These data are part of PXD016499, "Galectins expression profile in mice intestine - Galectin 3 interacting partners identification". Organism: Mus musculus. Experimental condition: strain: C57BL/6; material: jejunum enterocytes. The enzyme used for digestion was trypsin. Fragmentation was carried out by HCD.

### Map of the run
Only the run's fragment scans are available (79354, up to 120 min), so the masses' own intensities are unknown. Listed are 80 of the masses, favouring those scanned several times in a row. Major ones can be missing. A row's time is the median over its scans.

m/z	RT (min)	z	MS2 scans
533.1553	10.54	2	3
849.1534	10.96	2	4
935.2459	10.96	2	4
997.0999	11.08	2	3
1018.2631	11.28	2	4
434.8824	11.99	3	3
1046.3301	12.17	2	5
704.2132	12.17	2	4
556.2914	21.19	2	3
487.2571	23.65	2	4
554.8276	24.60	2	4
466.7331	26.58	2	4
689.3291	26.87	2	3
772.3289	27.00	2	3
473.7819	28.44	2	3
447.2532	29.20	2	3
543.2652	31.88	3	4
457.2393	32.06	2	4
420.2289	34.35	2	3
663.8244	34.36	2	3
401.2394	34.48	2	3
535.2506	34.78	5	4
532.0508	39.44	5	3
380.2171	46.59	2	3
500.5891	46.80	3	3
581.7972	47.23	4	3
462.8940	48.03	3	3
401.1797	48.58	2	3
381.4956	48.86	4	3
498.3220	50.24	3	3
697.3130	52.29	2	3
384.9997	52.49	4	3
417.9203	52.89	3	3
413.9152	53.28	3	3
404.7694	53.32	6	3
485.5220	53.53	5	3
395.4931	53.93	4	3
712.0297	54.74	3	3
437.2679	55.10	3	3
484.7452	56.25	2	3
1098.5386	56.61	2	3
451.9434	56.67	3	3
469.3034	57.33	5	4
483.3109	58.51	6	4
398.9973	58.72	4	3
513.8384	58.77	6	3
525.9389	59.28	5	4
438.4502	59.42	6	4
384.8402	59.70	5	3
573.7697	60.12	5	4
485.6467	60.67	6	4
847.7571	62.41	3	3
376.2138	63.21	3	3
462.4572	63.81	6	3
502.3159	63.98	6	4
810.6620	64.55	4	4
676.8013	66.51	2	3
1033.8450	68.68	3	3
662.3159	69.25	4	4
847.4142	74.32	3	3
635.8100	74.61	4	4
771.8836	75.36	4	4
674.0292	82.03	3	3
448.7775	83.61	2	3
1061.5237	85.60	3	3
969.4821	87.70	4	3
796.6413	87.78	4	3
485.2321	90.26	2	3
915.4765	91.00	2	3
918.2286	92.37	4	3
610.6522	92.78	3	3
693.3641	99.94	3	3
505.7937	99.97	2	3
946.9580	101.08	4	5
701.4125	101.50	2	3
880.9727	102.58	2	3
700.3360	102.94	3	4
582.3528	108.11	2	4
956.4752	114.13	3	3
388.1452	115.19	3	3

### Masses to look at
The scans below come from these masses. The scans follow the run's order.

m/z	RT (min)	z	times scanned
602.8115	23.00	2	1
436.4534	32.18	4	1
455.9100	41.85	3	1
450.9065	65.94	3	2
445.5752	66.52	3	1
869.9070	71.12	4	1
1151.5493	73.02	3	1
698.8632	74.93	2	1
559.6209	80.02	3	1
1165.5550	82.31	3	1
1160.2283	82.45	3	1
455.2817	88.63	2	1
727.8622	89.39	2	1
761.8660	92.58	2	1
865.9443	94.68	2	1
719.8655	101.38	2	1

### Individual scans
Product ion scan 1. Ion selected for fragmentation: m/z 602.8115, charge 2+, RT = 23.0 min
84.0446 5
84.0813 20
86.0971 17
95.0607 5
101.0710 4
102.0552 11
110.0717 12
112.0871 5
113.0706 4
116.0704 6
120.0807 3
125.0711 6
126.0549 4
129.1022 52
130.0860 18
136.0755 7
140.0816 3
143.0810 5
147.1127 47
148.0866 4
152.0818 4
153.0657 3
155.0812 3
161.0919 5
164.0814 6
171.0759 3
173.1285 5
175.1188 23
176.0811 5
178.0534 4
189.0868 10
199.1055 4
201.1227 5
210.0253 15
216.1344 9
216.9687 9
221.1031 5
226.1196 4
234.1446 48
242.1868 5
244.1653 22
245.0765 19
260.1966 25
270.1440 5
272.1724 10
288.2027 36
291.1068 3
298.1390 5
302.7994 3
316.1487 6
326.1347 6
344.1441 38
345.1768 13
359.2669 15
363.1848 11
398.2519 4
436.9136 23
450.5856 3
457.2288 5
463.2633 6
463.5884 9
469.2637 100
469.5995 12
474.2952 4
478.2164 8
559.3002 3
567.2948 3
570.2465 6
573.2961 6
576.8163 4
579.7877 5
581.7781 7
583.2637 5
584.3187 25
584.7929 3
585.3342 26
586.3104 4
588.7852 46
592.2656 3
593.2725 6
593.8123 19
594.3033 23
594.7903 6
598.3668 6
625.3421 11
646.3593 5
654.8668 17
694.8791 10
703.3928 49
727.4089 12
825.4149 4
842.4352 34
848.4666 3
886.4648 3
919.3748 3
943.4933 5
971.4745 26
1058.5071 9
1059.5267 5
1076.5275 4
Interpretation: RIQSLEDESK [near certain]
Peak labels:
  147.1127 y1
  234.1446 y2
  363.1848 y3
  478.2164 y4
  398.2519 b3
  598.3668 b5
  727.4089 b6
  842.4352 b7
  971.4745 b8
  1058.5071 b9
  129.1022 y1-H2O
  130.0860 y1-NH3
  216.1344 y2-H2O
  345.1768 y3-H2O
  825.4149 b7-NH3
  593.8123 parent-H2O^2
  594.3033 parent-NH3^2
  84.0446 imm(E-H2O)
  84.0813 imm(K-NH3)
  86.0971 imm(L/I)
  101.0710 imm(Q)
  102.0552 imm(E)
  112.0871 imm(R-NH3)

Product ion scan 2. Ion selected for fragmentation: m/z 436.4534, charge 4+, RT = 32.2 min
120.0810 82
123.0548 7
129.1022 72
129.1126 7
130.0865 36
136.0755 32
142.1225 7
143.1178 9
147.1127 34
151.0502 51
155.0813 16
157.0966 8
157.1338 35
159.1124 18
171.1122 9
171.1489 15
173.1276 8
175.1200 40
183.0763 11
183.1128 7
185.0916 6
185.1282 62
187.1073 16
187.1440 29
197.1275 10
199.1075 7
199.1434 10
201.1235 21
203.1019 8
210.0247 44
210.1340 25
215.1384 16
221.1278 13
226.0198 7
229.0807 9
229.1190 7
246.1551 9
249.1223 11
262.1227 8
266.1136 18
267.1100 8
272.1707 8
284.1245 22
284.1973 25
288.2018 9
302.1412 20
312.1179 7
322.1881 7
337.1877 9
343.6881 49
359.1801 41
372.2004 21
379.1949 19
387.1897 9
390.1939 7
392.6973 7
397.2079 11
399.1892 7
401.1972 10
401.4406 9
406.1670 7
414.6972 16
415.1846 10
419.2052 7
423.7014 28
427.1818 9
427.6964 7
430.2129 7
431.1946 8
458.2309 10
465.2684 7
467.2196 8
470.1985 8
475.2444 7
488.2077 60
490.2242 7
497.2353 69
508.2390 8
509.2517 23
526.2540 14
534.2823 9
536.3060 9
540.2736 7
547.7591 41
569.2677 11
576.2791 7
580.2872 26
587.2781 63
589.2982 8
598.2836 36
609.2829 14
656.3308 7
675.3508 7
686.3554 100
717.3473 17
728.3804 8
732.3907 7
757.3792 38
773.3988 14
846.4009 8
Interpretation: no reliable match

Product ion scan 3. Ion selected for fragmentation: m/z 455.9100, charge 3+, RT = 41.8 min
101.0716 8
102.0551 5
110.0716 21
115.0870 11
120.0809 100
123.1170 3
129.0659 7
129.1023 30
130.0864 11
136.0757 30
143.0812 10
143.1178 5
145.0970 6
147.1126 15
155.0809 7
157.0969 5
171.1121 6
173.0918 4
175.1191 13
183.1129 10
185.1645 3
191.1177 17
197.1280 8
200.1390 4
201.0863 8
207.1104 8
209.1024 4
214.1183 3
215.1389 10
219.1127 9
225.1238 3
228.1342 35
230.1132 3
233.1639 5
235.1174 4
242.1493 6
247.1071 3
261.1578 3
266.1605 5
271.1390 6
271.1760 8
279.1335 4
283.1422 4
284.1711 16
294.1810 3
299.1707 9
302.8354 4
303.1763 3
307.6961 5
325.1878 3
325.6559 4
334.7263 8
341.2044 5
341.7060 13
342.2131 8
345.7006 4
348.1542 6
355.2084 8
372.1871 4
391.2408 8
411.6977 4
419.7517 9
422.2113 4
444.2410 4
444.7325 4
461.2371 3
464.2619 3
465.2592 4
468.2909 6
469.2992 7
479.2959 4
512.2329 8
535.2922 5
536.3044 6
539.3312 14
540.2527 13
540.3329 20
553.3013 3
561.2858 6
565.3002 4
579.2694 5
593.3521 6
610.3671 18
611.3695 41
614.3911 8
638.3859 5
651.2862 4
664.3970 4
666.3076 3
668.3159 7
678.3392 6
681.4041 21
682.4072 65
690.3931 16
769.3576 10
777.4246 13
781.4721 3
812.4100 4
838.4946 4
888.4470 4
Interpretation: FAELQSPNK[+57.0215]FK [likely]
Peak labels:
  147.1126 y1
  294.1810 y2
  479.2959 y3
  690.3931 y5
  345.7006 y5^2
  777.4246 y6
  219.1127 b2
  348.1542 b3
  461.2371 b4
  129.1023 y1-H2O
  130.0864 y1-NH3
  444.2410 y7-H2O^2
  444.7325 y7-NH3^2
  565.3002 y9-H2O^2
  191.1177 a2
  101.0716 imm(Q)
  102.0551 imm(E)
  120.0809 imm(F)

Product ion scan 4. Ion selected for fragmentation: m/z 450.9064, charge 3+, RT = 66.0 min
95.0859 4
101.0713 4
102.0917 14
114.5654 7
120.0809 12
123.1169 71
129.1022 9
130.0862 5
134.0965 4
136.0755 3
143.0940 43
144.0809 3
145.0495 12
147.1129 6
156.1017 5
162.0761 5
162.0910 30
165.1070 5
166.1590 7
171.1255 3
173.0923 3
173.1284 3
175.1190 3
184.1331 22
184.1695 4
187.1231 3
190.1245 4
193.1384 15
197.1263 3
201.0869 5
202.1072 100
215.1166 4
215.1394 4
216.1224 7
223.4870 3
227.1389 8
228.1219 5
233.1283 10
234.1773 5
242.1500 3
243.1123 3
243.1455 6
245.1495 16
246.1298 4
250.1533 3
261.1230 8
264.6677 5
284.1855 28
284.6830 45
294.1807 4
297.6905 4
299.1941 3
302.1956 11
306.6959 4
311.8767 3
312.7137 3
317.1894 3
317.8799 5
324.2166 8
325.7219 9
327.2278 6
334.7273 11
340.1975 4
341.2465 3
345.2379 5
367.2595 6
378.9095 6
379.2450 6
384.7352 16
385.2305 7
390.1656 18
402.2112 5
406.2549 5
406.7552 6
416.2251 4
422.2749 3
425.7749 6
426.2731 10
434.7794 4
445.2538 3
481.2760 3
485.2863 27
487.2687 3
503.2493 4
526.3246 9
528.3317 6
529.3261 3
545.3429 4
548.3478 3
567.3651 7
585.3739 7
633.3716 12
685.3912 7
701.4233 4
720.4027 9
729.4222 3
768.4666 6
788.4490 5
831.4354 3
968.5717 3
Interpretation: [+42.0106]-FAELQSPNKFK [likely]
Peak labels:
  147.1129 y1
  294.1807 y2
  422.2749 y3
  633.3716 y5
  317.1894 y5^2
  720.4027 y6
  481.2760 y8^2
  261.1230 b2
  390.1656 b3
  503.2493 b4
  129.1022 y1-H2O
  130.0862 y1-NH3
  831.4354 y7-NH3
  416.2251 y7-NH3^2
  243.1123 b2-H2O
  162.0910 a1
  233.1283 a2
  101.0713 imm(Q)
  120.0809 imm(F)

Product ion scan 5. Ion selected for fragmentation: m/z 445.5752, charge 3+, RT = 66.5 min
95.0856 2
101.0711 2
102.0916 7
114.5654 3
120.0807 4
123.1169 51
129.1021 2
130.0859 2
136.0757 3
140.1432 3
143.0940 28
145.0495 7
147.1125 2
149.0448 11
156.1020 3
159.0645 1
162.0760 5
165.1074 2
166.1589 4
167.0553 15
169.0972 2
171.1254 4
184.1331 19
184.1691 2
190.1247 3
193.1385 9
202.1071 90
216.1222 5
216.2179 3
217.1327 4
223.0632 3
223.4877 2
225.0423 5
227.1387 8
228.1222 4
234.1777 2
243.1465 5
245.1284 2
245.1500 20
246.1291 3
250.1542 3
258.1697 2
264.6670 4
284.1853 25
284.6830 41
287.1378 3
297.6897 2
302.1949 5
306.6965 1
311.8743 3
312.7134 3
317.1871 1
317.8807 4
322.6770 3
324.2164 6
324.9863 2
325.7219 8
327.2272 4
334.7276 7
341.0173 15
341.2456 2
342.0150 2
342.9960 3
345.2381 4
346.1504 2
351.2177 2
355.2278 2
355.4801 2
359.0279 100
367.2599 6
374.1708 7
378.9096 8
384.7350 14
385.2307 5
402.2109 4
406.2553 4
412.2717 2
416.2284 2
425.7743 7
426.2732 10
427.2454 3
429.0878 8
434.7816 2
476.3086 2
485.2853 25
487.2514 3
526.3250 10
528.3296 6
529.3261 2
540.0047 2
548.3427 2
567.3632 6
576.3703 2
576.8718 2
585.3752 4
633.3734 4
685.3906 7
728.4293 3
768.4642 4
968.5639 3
Interpretation: unassigned

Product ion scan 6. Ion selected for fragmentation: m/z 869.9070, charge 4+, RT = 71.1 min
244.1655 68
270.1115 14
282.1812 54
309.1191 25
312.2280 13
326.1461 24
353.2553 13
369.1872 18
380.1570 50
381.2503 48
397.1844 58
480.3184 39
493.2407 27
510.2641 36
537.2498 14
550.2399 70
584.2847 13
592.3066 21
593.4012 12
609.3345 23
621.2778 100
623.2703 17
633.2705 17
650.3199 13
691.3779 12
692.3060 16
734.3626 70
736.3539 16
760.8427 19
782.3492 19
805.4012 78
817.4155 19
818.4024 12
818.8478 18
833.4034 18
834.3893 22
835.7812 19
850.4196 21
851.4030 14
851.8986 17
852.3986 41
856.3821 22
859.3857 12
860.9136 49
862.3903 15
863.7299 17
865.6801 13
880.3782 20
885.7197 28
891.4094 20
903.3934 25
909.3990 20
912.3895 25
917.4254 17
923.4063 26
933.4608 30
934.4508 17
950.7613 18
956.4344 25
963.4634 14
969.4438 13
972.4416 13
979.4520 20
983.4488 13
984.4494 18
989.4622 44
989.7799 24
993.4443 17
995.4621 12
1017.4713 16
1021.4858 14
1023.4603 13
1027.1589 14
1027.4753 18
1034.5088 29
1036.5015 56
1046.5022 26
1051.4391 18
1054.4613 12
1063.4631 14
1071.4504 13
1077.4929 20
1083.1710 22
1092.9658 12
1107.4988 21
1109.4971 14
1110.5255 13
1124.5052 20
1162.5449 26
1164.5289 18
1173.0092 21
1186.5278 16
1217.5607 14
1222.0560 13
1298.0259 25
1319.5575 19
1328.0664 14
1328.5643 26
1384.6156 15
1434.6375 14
Interpretation: NNPAIVVIGNNGQINYDHQNDGATQALASC[+57.0215]QR and an aluminium ion in place of three protons (+23.958 Da), position not fixed by the fragments [toss-up]
Peak labels:
  550.2399 y4
  621.2778 y5
  734.3626 y6
  805.4012 y7
  933.4608 y8
  1034.5088 y9
  1162.5449 y11
  1328.5643 y24^2
  1434.6375 y26^2
  989.7799 y27^3
  1027.4753 y28^3
  326.1461 b3
  397.1844 b4
  510.2641 b5
  609.3345 b6
  1186.5278 b22^2
  1222.0560 b23^2
  1017.4713 y9-NH3
  1319.5575 y24-H2O^2
  309.1191 b3-NH3
  380.1570 b4-NH3
  493.2407 b5-NH3
  592.3066 b6-NH3
  691.3779 b7-NH3
  369.1872 a4
  282.1812 int. PAI
  312.2280 int. IVV
  381.2503 int. PAIV
  480.3184 int. PAIVV
  593.4012 int. PAIVVI

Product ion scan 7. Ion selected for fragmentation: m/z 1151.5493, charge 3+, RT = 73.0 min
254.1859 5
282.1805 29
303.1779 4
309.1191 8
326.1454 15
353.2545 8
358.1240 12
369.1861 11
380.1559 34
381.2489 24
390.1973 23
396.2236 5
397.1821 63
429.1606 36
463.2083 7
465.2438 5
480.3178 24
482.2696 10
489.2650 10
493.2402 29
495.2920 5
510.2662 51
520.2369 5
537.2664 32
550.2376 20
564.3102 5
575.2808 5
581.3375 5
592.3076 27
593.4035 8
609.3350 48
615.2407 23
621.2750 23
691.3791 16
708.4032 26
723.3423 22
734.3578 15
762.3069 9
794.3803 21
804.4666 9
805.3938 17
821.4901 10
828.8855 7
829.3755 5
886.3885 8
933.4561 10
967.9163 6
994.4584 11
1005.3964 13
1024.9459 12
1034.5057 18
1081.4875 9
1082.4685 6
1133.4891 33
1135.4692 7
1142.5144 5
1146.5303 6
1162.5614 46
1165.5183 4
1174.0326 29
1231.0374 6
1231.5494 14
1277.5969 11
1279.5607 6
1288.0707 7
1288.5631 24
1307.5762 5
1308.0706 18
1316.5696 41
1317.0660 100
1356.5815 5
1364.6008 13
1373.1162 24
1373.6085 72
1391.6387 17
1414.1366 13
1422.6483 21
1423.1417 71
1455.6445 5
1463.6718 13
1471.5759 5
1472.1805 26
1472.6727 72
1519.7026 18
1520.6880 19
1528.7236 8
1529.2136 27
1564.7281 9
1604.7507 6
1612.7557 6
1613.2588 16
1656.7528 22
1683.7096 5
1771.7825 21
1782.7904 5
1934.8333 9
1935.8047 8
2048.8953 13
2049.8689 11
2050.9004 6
Interpretation: NNPAIVVIGNNGQINYDHQNDGATQALASC[+57.0215]QR [near certain]
Peak labels:
  303.1779 y2
  463.2083 y3
  550.2376 y4
  621.2750 y5
  734.3578 y6
  805.3938 y7
  933.4561 y8
  1034.5057 y9
  1162.5614 y11
  1277.5969 y12
  1391.6387 y13
  1519.7026 y14
  1656.7528 y15
  828.8855 y15^2
  1771.7825 y16
  886.3885 y16^2
  1934.8333 y17
  967.9163 y17^2
  2048.8953 y18
  1024.9459 y18^2
  1081.4875 y19^2
  1174.0326 y21^2
  1231.0374 y22^2
  1288.0707 y23^2
  1316.5696 y24^2
  1373.1162 y25^2
  1422.6483 y26^2
  1472.1805 y27^2
  1528.7236 y28^2
  1612.7557 y30^2
  326.1454 b3
  397.1821 b4
  510.2662 b5
  609.3350 b6
  708.4032 b7
  821.4901 b8
  1373.6085 y13-H2O
  1165.5183 y21-NH3^2
  1279.5607 y23-NH3^2
  1307.5762 y24-H2O^2
  1308.0706 y24-NH3^2
  1364.6008 y25-NH3^2
  1414.1366 y26-NH3^2
  1463.6718 y27-NH3^2
  309.1191 b3-NH3
  380.1559 b4-NH3
  493.2402 b5-NH3
  592.3076 b6-NH3
  691.3791 b7-NH3
  804.4666 b8-NH3
  369.1861 a4
  482.2696 a5
  581.3375 a6
  282.1805 int. PAI
  381.2489 int. PAIV
  396.2236 int. NPAI
  480.3178 int. PAIVV
  593.4035 int. PAIVVI
  1231.5494 y22^2+i
  1317.0660 y24^2+i
  1472.6727 y27^2+i
  1529.2136 y28^2+i
  1613.2588 y30^2+i

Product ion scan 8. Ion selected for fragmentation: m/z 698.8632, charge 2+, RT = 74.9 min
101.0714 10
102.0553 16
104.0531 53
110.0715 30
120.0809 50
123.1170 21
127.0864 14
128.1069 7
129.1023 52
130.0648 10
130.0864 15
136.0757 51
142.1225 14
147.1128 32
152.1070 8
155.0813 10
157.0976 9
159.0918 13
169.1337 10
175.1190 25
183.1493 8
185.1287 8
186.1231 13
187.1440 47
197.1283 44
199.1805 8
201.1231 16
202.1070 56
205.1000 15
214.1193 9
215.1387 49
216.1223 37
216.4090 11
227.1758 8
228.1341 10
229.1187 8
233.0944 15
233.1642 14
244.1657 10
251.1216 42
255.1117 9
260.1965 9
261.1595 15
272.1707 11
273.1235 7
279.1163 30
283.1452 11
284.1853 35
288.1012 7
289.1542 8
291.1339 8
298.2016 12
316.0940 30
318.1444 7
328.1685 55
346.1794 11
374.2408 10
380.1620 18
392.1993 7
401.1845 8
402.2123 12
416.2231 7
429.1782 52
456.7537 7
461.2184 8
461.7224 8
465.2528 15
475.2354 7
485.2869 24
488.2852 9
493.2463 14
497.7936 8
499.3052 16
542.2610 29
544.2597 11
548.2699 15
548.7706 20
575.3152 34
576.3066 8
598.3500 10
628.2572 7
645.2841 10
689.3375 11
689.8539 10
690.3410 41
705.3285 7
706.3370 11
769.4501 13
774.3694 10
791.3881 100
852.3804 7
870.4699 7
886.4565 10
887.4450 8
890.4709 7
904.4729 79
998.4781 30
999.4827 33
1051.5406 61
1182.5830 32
Interpretation: LTMFLTDSNNIK [near certain]
Peak labels:
  147.1128 y1
  260.1965 y2
  374.2408 y3
  488.2852 y4
  575.3152 y5
  690.3410 y6
  791.3881 y7
  904.4729 y8
  1051.5406 y9
  1182.5830 y10
  215.1387 b2
  346.1794 b3
  493.2463 b4
  129.1023 y1-H2O
  130.0864 y1-NH3
  774.3694 y7-NH3
  886.4565 y8-H2O
  887.4450 y8-NH3
  197.1283 b2-H2O
  328.1685 b3-H2O
  475.2354 b4-H2O
  187.1440 a2
  465.2528 a4
  689.8539 parent-H2O^2
  380.1620 int. TMF
  392.1993 int. MFL
  104.0531 imm(M)
  120.0809 imm(F)

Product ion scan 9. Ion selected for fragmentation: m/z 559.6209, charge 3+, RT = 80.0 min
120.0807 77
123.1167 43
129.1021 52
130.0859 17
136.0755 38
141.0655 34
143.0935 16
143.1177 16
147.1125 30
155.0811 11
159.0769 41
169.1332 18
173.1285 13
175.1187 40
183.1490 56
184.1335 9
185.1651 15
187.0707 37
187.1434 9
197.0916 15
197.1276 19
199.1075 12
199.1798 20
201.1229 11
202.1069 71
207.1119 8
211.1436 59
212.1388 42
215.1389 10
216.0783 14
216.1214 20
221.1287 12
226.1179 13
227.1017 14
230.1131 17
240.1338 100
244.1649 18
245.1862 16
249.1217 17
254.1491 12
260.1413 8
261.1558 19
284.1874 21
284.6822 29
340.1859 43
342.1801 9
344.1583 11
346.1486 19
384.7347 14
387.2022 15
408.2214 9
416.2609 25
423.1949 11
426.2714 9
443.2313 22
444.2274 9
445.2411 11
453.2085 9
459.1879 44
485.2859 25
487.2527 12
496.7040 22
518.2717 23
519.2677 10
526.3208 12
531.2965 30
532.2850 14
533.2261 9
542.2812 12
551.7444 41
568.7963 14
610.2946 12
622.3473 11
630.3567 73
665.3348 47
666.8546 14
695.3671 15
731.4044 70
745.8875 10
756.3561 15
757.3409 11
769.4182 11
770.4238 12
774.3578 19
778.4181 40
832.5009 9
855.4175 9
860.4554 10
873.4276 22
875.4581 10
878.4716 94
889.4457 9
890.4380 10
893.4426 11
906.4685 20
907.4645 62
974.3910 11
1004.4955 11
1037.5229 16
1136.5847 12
Interpretation: GETGPVVMHFTLFNK [near certain]
Peak labels:
  147.1125 y1
  261.1558 y2
  408.2214 y3
  622.3473 y5
  769.4182 y6
  906.4685 y7
  1037.5229 y8
  519.2677 y8^2
  1136.5847 y9
  568.7963 y9^2
  666.8546 y11^2
  695.3671 y12^2
  745.8875 y13^2
  187.0707 b2
  129.1021 y1-H2O
  130.0859 y1-NH3
  889.4457 y7-NH3
  159.0769 a2
  120.0807 imm(F)

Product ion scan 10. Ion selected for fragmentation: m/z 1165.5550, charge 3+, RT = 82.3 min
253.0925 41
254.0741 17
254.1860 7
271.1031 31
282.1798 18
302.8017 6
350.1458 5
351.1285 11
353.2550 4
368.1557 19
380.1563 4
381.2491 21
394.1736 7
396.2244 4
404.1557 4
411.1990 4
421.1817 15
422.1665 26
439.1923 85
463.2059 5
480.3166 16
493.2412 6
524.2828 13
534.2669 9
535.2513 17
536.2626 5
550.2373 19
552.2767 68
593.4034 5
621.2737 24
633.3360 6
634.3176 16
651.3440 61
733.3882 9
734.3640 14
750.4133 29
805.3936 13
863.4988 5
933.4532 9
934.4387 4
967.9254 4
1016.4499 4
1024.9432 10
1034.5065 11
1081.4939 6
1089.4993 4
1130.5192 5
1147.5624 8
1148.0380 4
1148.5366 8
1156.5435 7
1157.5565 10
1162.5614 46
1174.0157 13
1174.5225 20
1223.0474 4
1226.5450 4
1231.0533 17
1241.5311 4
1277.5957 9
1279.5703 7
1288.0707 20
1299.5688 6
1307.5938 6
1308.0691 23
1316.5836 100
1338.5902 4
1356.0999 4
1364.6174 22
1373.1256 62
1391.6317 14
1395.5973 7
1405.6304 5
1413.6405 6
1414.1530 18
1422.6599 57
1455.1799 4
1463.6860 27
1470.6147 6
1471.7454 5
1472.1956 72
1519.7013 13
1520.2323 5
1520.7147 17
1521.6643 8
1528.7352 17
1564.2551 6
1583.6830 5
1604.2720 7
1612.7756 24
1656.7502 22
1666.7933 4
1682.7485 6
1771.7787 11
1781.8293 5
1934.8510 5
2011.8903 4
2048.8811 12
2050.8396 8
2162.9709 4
Interpretation: no peptide assigned

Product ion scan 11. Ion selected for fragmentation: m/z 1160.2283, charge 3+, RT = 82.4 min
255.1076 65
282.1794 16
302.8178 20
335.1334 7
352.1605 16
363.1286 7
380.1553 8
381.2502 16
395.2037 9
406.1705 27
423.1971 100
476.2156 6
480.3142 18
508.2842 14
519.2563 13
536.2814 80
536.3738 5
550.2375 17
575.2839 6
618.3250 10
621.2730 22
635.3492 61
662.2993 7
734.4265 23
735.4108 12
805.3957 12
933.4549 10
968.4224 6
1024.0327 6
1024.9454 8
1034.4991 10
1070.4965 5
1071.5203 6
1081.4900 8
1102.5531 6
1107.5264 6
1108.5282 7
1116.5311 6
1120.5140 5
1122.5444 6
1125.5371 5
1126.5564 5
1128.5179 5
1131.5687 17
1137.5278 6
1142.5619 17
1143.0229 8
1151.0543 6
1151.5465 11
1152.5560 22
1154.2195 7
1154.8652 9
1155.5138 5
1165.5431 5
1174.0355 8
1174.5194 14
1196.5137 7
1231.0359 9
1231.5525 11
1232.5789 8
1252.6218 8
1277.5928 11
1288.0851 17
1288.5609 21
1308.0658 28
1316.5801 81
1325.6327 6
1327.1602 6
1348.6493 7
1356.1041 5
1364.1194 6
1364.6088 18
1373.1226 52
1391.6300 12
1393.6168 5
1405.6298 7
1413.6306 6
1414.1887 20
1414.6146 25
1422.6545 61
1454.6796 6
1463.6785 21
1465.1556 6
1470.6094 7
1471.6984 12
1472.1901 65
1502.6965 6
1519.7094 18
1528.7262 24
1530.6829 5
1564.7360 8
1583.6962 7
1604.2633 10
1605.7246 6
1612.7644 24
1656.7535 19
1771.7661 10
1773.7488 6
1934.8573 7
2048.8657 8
Relative to scan 7, this peptide measures about 26.04 Da heavier. The peaks in common include that scan's y22^2, y23^2, y24^2, y25^2, y26^2, y27^2, y28^2 and y30^2. Moved by the same mass: that scan's b7 to 734.4265.
Interpretation: [+26.0157]-NNPAIVVIGNNGQINYDHQNDGATQALASC[+57.0215]QR [likely]
Peak labels:
  550.2375 y4
  621.2730 y5
  805.3957 y7
  933.4549 y8
  1034.4991 y9
  1277.5928 y12
  1391.6300 y13
  1519.7094 y14
  1656.7535 y15
  1771.7661 y16
  1934.8573 y17
  2048.8657 y18
  1024.9454 y18^2
  1081.4900 y19^2
  1174.0355 y21^2
  1231.0359 y22^2
  1288.0851 y23^2
  1316.5801 y24^2
  1373.1226 y25^2
  1422.6545 y26^2
  1472.1901 y27^2
  1528.7262 y28^2
  1612.7644 y30^2
  255.1076 b2
  352.1605 b3
  423.1971 b4
  536.2814 b5
  635.3492 b6
  734.4265 b7
  1308.0658 y24-NH3^2
  1364.1194 y25-H2O^2
  1364.6088 y25-NH3^2
  1413.6306 y26-H2O^2
  1463.6785 y27-NH3^2
  1604.2633 y30-NH3^2
  335.1334 b3-NH3
  406.1705 b4-NH3
  519.2563 b5-NH3
  618.3250 b6-NH3
  395.2037 a4
  508.2842 a5
  1154.2195 parent-H2O^3
  282.1794 int. PAI
  381.2502 int. PAIV
  480.3142 int. PAIVV

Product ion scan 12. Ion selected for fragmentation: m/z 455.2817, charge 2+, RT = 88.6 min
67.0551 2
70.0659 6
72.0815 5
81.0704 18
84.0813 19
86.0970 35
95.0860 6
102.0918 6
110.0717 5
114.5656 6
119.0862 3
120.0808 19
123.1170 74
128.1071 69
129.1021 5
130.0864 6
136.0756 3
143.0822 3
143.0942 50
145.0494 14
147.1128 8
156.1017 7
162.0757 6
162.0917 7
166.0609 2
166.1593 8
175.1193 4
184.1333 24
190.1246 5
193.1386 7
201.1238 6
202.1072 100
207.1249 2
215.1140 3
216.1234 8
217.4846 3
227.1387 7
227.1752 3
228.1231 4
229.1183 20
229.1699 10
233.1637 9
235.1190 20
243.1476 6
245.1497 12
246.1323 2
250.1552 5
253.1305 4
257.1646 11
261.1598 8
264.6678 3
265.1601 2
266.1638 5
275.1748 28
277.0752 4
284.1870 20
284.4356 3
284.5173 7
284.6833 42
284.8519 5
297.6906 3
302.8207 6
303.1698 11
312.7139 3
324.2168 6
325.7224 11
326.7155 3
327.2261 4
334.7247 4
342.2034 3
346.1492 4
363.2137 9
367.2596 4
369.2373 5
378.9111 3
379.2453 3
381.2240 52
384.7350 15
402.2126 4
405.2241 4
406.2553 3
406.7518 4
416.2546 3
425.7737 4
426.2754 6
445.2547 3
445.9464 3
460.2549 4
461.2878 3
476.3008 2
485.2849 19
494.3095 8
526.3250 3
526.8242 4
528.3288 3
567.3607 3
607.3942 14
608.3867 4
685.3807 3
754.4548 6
Interpretation: [+42.0106]-LFLLPHK [toss-up]
Peak labels:
  147.1128 y1
  381.2240 y3
  494.3095 y4
  607.3942 y5
  754.4548 y6
  156.1017 b1
  303.1698 b2
  416.2546 b3
  129.1021 y1-H2O
  130.0864 y1-NH3
  363.2137 y3-H2O
  476.3008 y4-H2O
  608.3867 b5-H2O
  128.1071 a1
  275.1748 a2
  461.2878 int. LLPH
  70.0659 imm(P)
  84.0813 imm(K-NH3)
  86.0970 imm(L/I)
  110.0717 imm(H)
  120.0808 imm(F)

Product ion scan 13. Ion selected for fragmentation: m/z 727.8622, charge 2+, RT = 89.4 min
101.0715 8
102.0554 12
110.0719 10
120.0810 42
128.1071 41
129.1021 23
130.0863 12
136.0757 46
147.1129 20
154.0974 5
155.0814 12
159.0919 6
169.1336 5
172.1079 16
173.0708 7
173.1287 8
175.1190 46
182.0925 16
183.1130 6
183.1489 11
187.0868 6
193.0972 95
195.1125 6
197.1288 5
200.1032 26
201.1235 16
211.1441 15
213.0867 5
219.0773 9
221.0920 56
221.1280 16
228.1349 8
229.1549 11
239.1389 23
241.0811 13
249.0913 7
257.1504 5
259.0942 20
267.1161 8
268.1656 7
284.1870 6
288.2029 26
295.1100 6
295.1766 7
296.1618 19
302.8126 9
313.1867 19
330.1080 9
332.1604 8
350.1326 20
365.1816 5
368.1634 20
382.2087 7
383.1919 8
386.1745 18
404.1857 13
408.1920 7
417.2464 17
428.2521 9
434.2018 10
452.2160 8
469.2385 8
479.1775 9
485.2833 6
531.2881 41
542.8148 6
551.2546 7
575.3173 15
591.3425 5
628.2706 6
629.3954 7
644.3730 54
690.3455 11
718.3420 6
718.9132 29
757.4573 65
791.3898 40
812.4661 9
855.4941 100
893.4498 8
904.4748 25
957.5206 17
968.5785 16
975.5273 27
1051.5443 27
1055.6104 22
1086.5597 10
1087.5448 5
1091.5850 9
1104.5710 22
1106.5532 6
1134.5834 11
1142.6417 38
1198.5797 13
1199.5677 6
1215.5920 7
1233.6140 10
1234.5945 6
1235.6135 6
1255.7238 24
Relative to scan 8, the neutral mass is about 58.00 Da heavier. Recurring here: scan 8's y1, y5, y6, y7, y8 and y9. Moved by the same mass: scan 8's b3 to 404.1857, b4 to 551.2546.
Interpretation: [+42.0106]-LTM[+15.9949]FLTDSNNIK [likely]
Peak labels:
  147.1129 y1
  575.3173 y5
  690.3455 y6
  791.3898 y7
  904.4748 y8
  1051.5443 y9
  1198.5797 y10
  257.1504 b2
  404.1857 b3
  551.2546 b4
  129.1021 y1-H2O
  130.0863 y1-NH3
  1134.5834 y10-CH4SO
  239.1389 b2-H2O
  386.1745 b3-H2O
  128.1071 a1
  229.1549 a2
  120.0810 imm(F)

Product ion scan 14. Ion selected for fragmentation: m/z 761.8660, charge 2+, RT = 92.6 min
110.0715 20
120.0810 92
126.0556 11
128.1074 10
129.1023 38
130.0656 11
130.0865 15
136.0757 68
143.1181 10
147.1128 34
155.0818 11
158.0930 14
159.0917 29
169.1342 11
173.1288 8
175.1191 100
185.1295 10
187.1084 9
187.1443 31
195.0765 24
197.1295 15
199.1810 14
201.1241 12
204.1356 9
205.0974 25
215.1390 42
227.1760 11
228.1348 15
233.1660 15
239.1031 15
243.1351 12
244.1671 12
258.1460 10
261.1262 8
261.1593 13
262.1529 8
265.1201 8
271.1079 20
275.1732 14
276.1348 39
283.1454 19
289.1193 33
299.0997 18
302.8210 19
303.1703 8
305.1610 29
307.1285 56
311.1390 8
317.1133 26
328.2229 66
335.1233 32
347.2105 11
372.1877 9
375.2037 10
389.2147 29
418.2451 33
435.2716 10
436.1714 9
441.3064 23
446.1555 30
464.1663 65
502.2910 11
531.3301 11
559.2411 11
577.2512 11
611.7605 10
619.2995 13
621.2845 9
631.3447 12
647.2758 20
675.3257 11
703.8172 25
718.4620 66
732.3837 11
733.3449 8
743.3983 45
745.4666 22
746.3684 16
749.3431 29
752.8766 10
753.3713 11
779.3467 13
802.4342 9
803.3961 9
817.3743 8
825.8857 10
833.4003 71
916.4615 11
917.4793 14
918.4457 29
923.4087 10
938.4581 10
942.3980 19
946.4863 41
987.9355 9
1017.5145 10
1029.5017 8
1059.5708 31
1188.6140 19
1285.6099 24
Interpretation: [+42.0106]-EYELLSDELNQK [likely]
Peak labels:
  147.1128 y1
  275.1732 y2
  389.2147 y3
  631.3447 y5
  746.3684 y6
  833.4003 y7
  946.4863 y8
  1059.5708 y9
  1188.6140 y10
  335.1233 b2
  464.1663 b3
  577.2512 b4
  129.1023 y1-H2O
  130.0865 y1-NH3
  258.1460 y2-NH3
  372.1877 y3-NH3
  317.1133 b2-H2O
  446.1555 b3-H2O
  559.2411 b4-H2O
  307.1285 a2
  436.1714 a3
  136.0757 imm(Y)

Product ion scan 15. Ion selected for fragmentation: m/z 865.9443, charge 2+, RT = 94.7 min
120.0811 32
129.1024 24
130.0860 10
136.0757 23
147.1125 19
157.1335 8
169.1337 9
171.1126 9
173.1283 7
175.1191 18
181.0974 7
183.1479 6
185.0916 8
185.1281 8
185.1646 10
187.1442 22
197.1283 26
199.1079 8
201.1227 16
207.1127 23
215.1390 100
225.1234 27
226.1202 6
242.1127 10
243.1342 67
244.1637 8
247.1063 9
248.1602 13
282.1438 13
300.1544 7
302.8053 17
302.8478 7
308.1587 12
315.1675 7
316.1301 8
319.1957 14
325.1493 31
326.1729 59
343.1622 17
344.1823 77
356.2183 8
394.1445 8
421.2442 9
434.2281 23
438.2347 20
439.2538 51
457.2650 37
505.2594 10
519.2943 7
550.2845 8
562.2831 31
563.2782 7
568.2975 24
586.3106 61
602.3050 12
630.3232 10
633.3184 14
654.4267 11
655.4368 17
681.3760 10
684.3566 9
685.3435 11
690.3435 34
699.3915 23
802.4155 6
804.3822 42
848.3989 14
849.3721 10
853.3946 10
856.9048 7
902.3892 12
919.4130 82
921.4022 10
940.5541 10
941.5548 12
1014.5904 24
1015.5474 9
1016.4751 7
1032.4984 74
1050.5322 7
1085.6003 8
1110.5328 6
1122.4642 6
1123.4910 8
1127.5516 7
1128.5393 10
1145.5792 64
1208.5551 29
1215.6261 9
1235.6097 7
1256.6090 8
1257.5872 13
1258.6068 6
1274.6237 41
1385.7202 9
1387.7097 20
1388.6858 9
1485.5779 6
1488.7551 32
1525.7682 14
Interpretation: [+42.0106]-TVTLELLDNGAGADATK [very likely]
Peak labels:
  147.1125 y1
  248.1602 y2
  319.1957 y3
  434.2281 y4
  505.2594 y5
  562.2831 y6
  633.3184 y7
  690.3435 y8
  804.3822 y9
  919.4130 y10
  1032.4984 y11
  1145.5792 y12
  1274.6237 y13
  1387.7097 y14
  1488.7551 y15
  243.1342 b2
  344.1823 b3
  457.2650 b4
  586.3106 b5
  699.3915 b6
  129.1024 y1-H2O
  130.0860 y1-NH3
  902.3892 y10-NH3
  1128.5393 y12-NH3
  1256.6090 y13-H2O
  1257.5872 y13-NH3
  685.3435 y14-H2O^2
  225.1234 b2-H2O
  326.1729 b3-H2O
  439.2538 b4-H2O
  568.2975 b5-H2O
  681.3760 b6-H2O
  215.1390 a2
  173.1283 int. VT-CO
  201.1227 int. VT
  343.1622 int. LDN
  356.2183 int. LEL

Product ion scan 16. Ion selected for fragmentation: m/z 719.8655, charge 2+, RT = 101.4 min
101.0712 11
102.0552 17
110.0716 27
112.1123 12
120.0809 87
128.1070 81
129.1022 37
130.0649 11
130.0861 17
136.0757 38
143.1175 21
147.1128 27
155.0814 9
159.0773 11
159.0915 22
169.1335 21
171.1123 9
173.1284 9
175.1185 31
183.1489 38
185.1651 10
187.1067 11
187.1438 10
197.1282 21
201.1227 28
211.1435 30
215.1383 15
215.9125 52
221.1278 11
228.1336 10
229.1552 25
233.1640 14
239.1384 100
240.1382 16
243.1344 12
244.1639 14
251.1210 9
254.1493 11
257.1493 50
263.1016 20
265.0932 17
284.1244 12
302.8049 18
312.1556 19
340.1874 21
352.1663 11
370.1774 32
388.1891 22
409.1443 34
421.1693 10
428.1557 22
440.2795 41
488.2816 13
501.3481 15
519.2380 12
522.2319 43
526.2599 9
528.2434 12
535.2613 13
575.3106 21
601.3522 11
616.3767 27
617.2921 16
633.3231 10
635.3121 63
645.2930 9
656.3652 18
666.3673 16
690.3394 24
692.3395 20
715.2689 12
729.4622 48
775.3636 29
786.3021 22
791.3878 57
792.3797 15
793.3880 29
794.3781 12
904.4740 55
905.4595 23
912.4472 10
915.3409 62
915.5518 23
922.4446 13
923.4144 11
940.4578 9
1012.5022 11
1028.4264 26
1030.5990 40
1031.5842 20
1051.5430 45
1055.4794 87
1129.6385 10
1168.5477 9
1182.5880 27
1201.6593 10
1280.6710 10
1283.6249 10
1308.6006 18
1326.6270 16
Relative to scan 8, this peptide measures about 42.00 Da heavier. Recurring here: that scan's y1, y4, y5, y6, y7, y8, y9 and y10. Moved by the same mass: that scan's b2 to 257.1493, b3 to 388.1891, b4 to 535.2613.
Interpretation: [+42.0106]-LTMFLTDSNNIK [very likely]
Peak labels:
  147.1128 y1
  488.2816 y4
  575.3106 y5
  690.3394 y6
  791.3878 y7
  904.4740 y8
  1051.5430 y9
  1182.5880 y10
  1283.6249 y11
  257.1493 b2
  388.1891 b3
  535.2613 b4
  129.1022 y1-H2O
  130.0861 y1-NH3
  239.1384 b2-H2O
  370.1774 b3-H2O
  128.1070 a1
  229.1552 a2
  120.0809 imm(F)

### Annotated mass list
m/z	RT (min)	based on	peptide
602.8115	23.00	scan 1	RIQSLEDESK
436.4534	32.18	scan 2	not assigned
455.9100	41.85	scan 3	FAELQSPNK[+57.0215]FK (uncertain)
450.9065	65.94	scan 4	[+42.0106]-FAELQSPNKFK (uncertain)
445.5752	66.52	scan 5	not assigned
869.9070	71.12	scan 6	NNPAIVVIGNNGQINYDHQNDGATQALASC[+57.0215]QR with an aluminium ion in place of three protons (+23.958 Da); the site is not settled (only a guess)
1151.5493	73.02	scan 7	NNPAIVVIGNNGQINYDHQNDGATQALASC[+57.0215]QR
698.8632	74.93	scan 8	LTMFLTDSNNIK
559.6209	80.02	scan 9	GETGPVVMHFTLFNK
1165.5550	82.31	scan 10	not assigned
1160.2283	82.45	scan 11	[+26.0157]-NNPAIVVIGNNGQINYDHQNDGATQALASC[+57.0215]QR (uncertain)
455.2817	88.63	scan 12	[+42.0106]-LFLLPHK (uncertain)
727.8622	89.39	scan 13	[+42.0106]-LTM[+15.9949]FLTDSNNIK (uncertain)
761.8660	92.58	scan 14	[+42.0106]-EYELLSDELNQK (uncertain)
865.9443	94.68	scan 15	[+42.0106]-TVTLELLDNGAGADATK
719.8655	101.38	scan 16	[+42.0106]-LTMFLTDSNNIK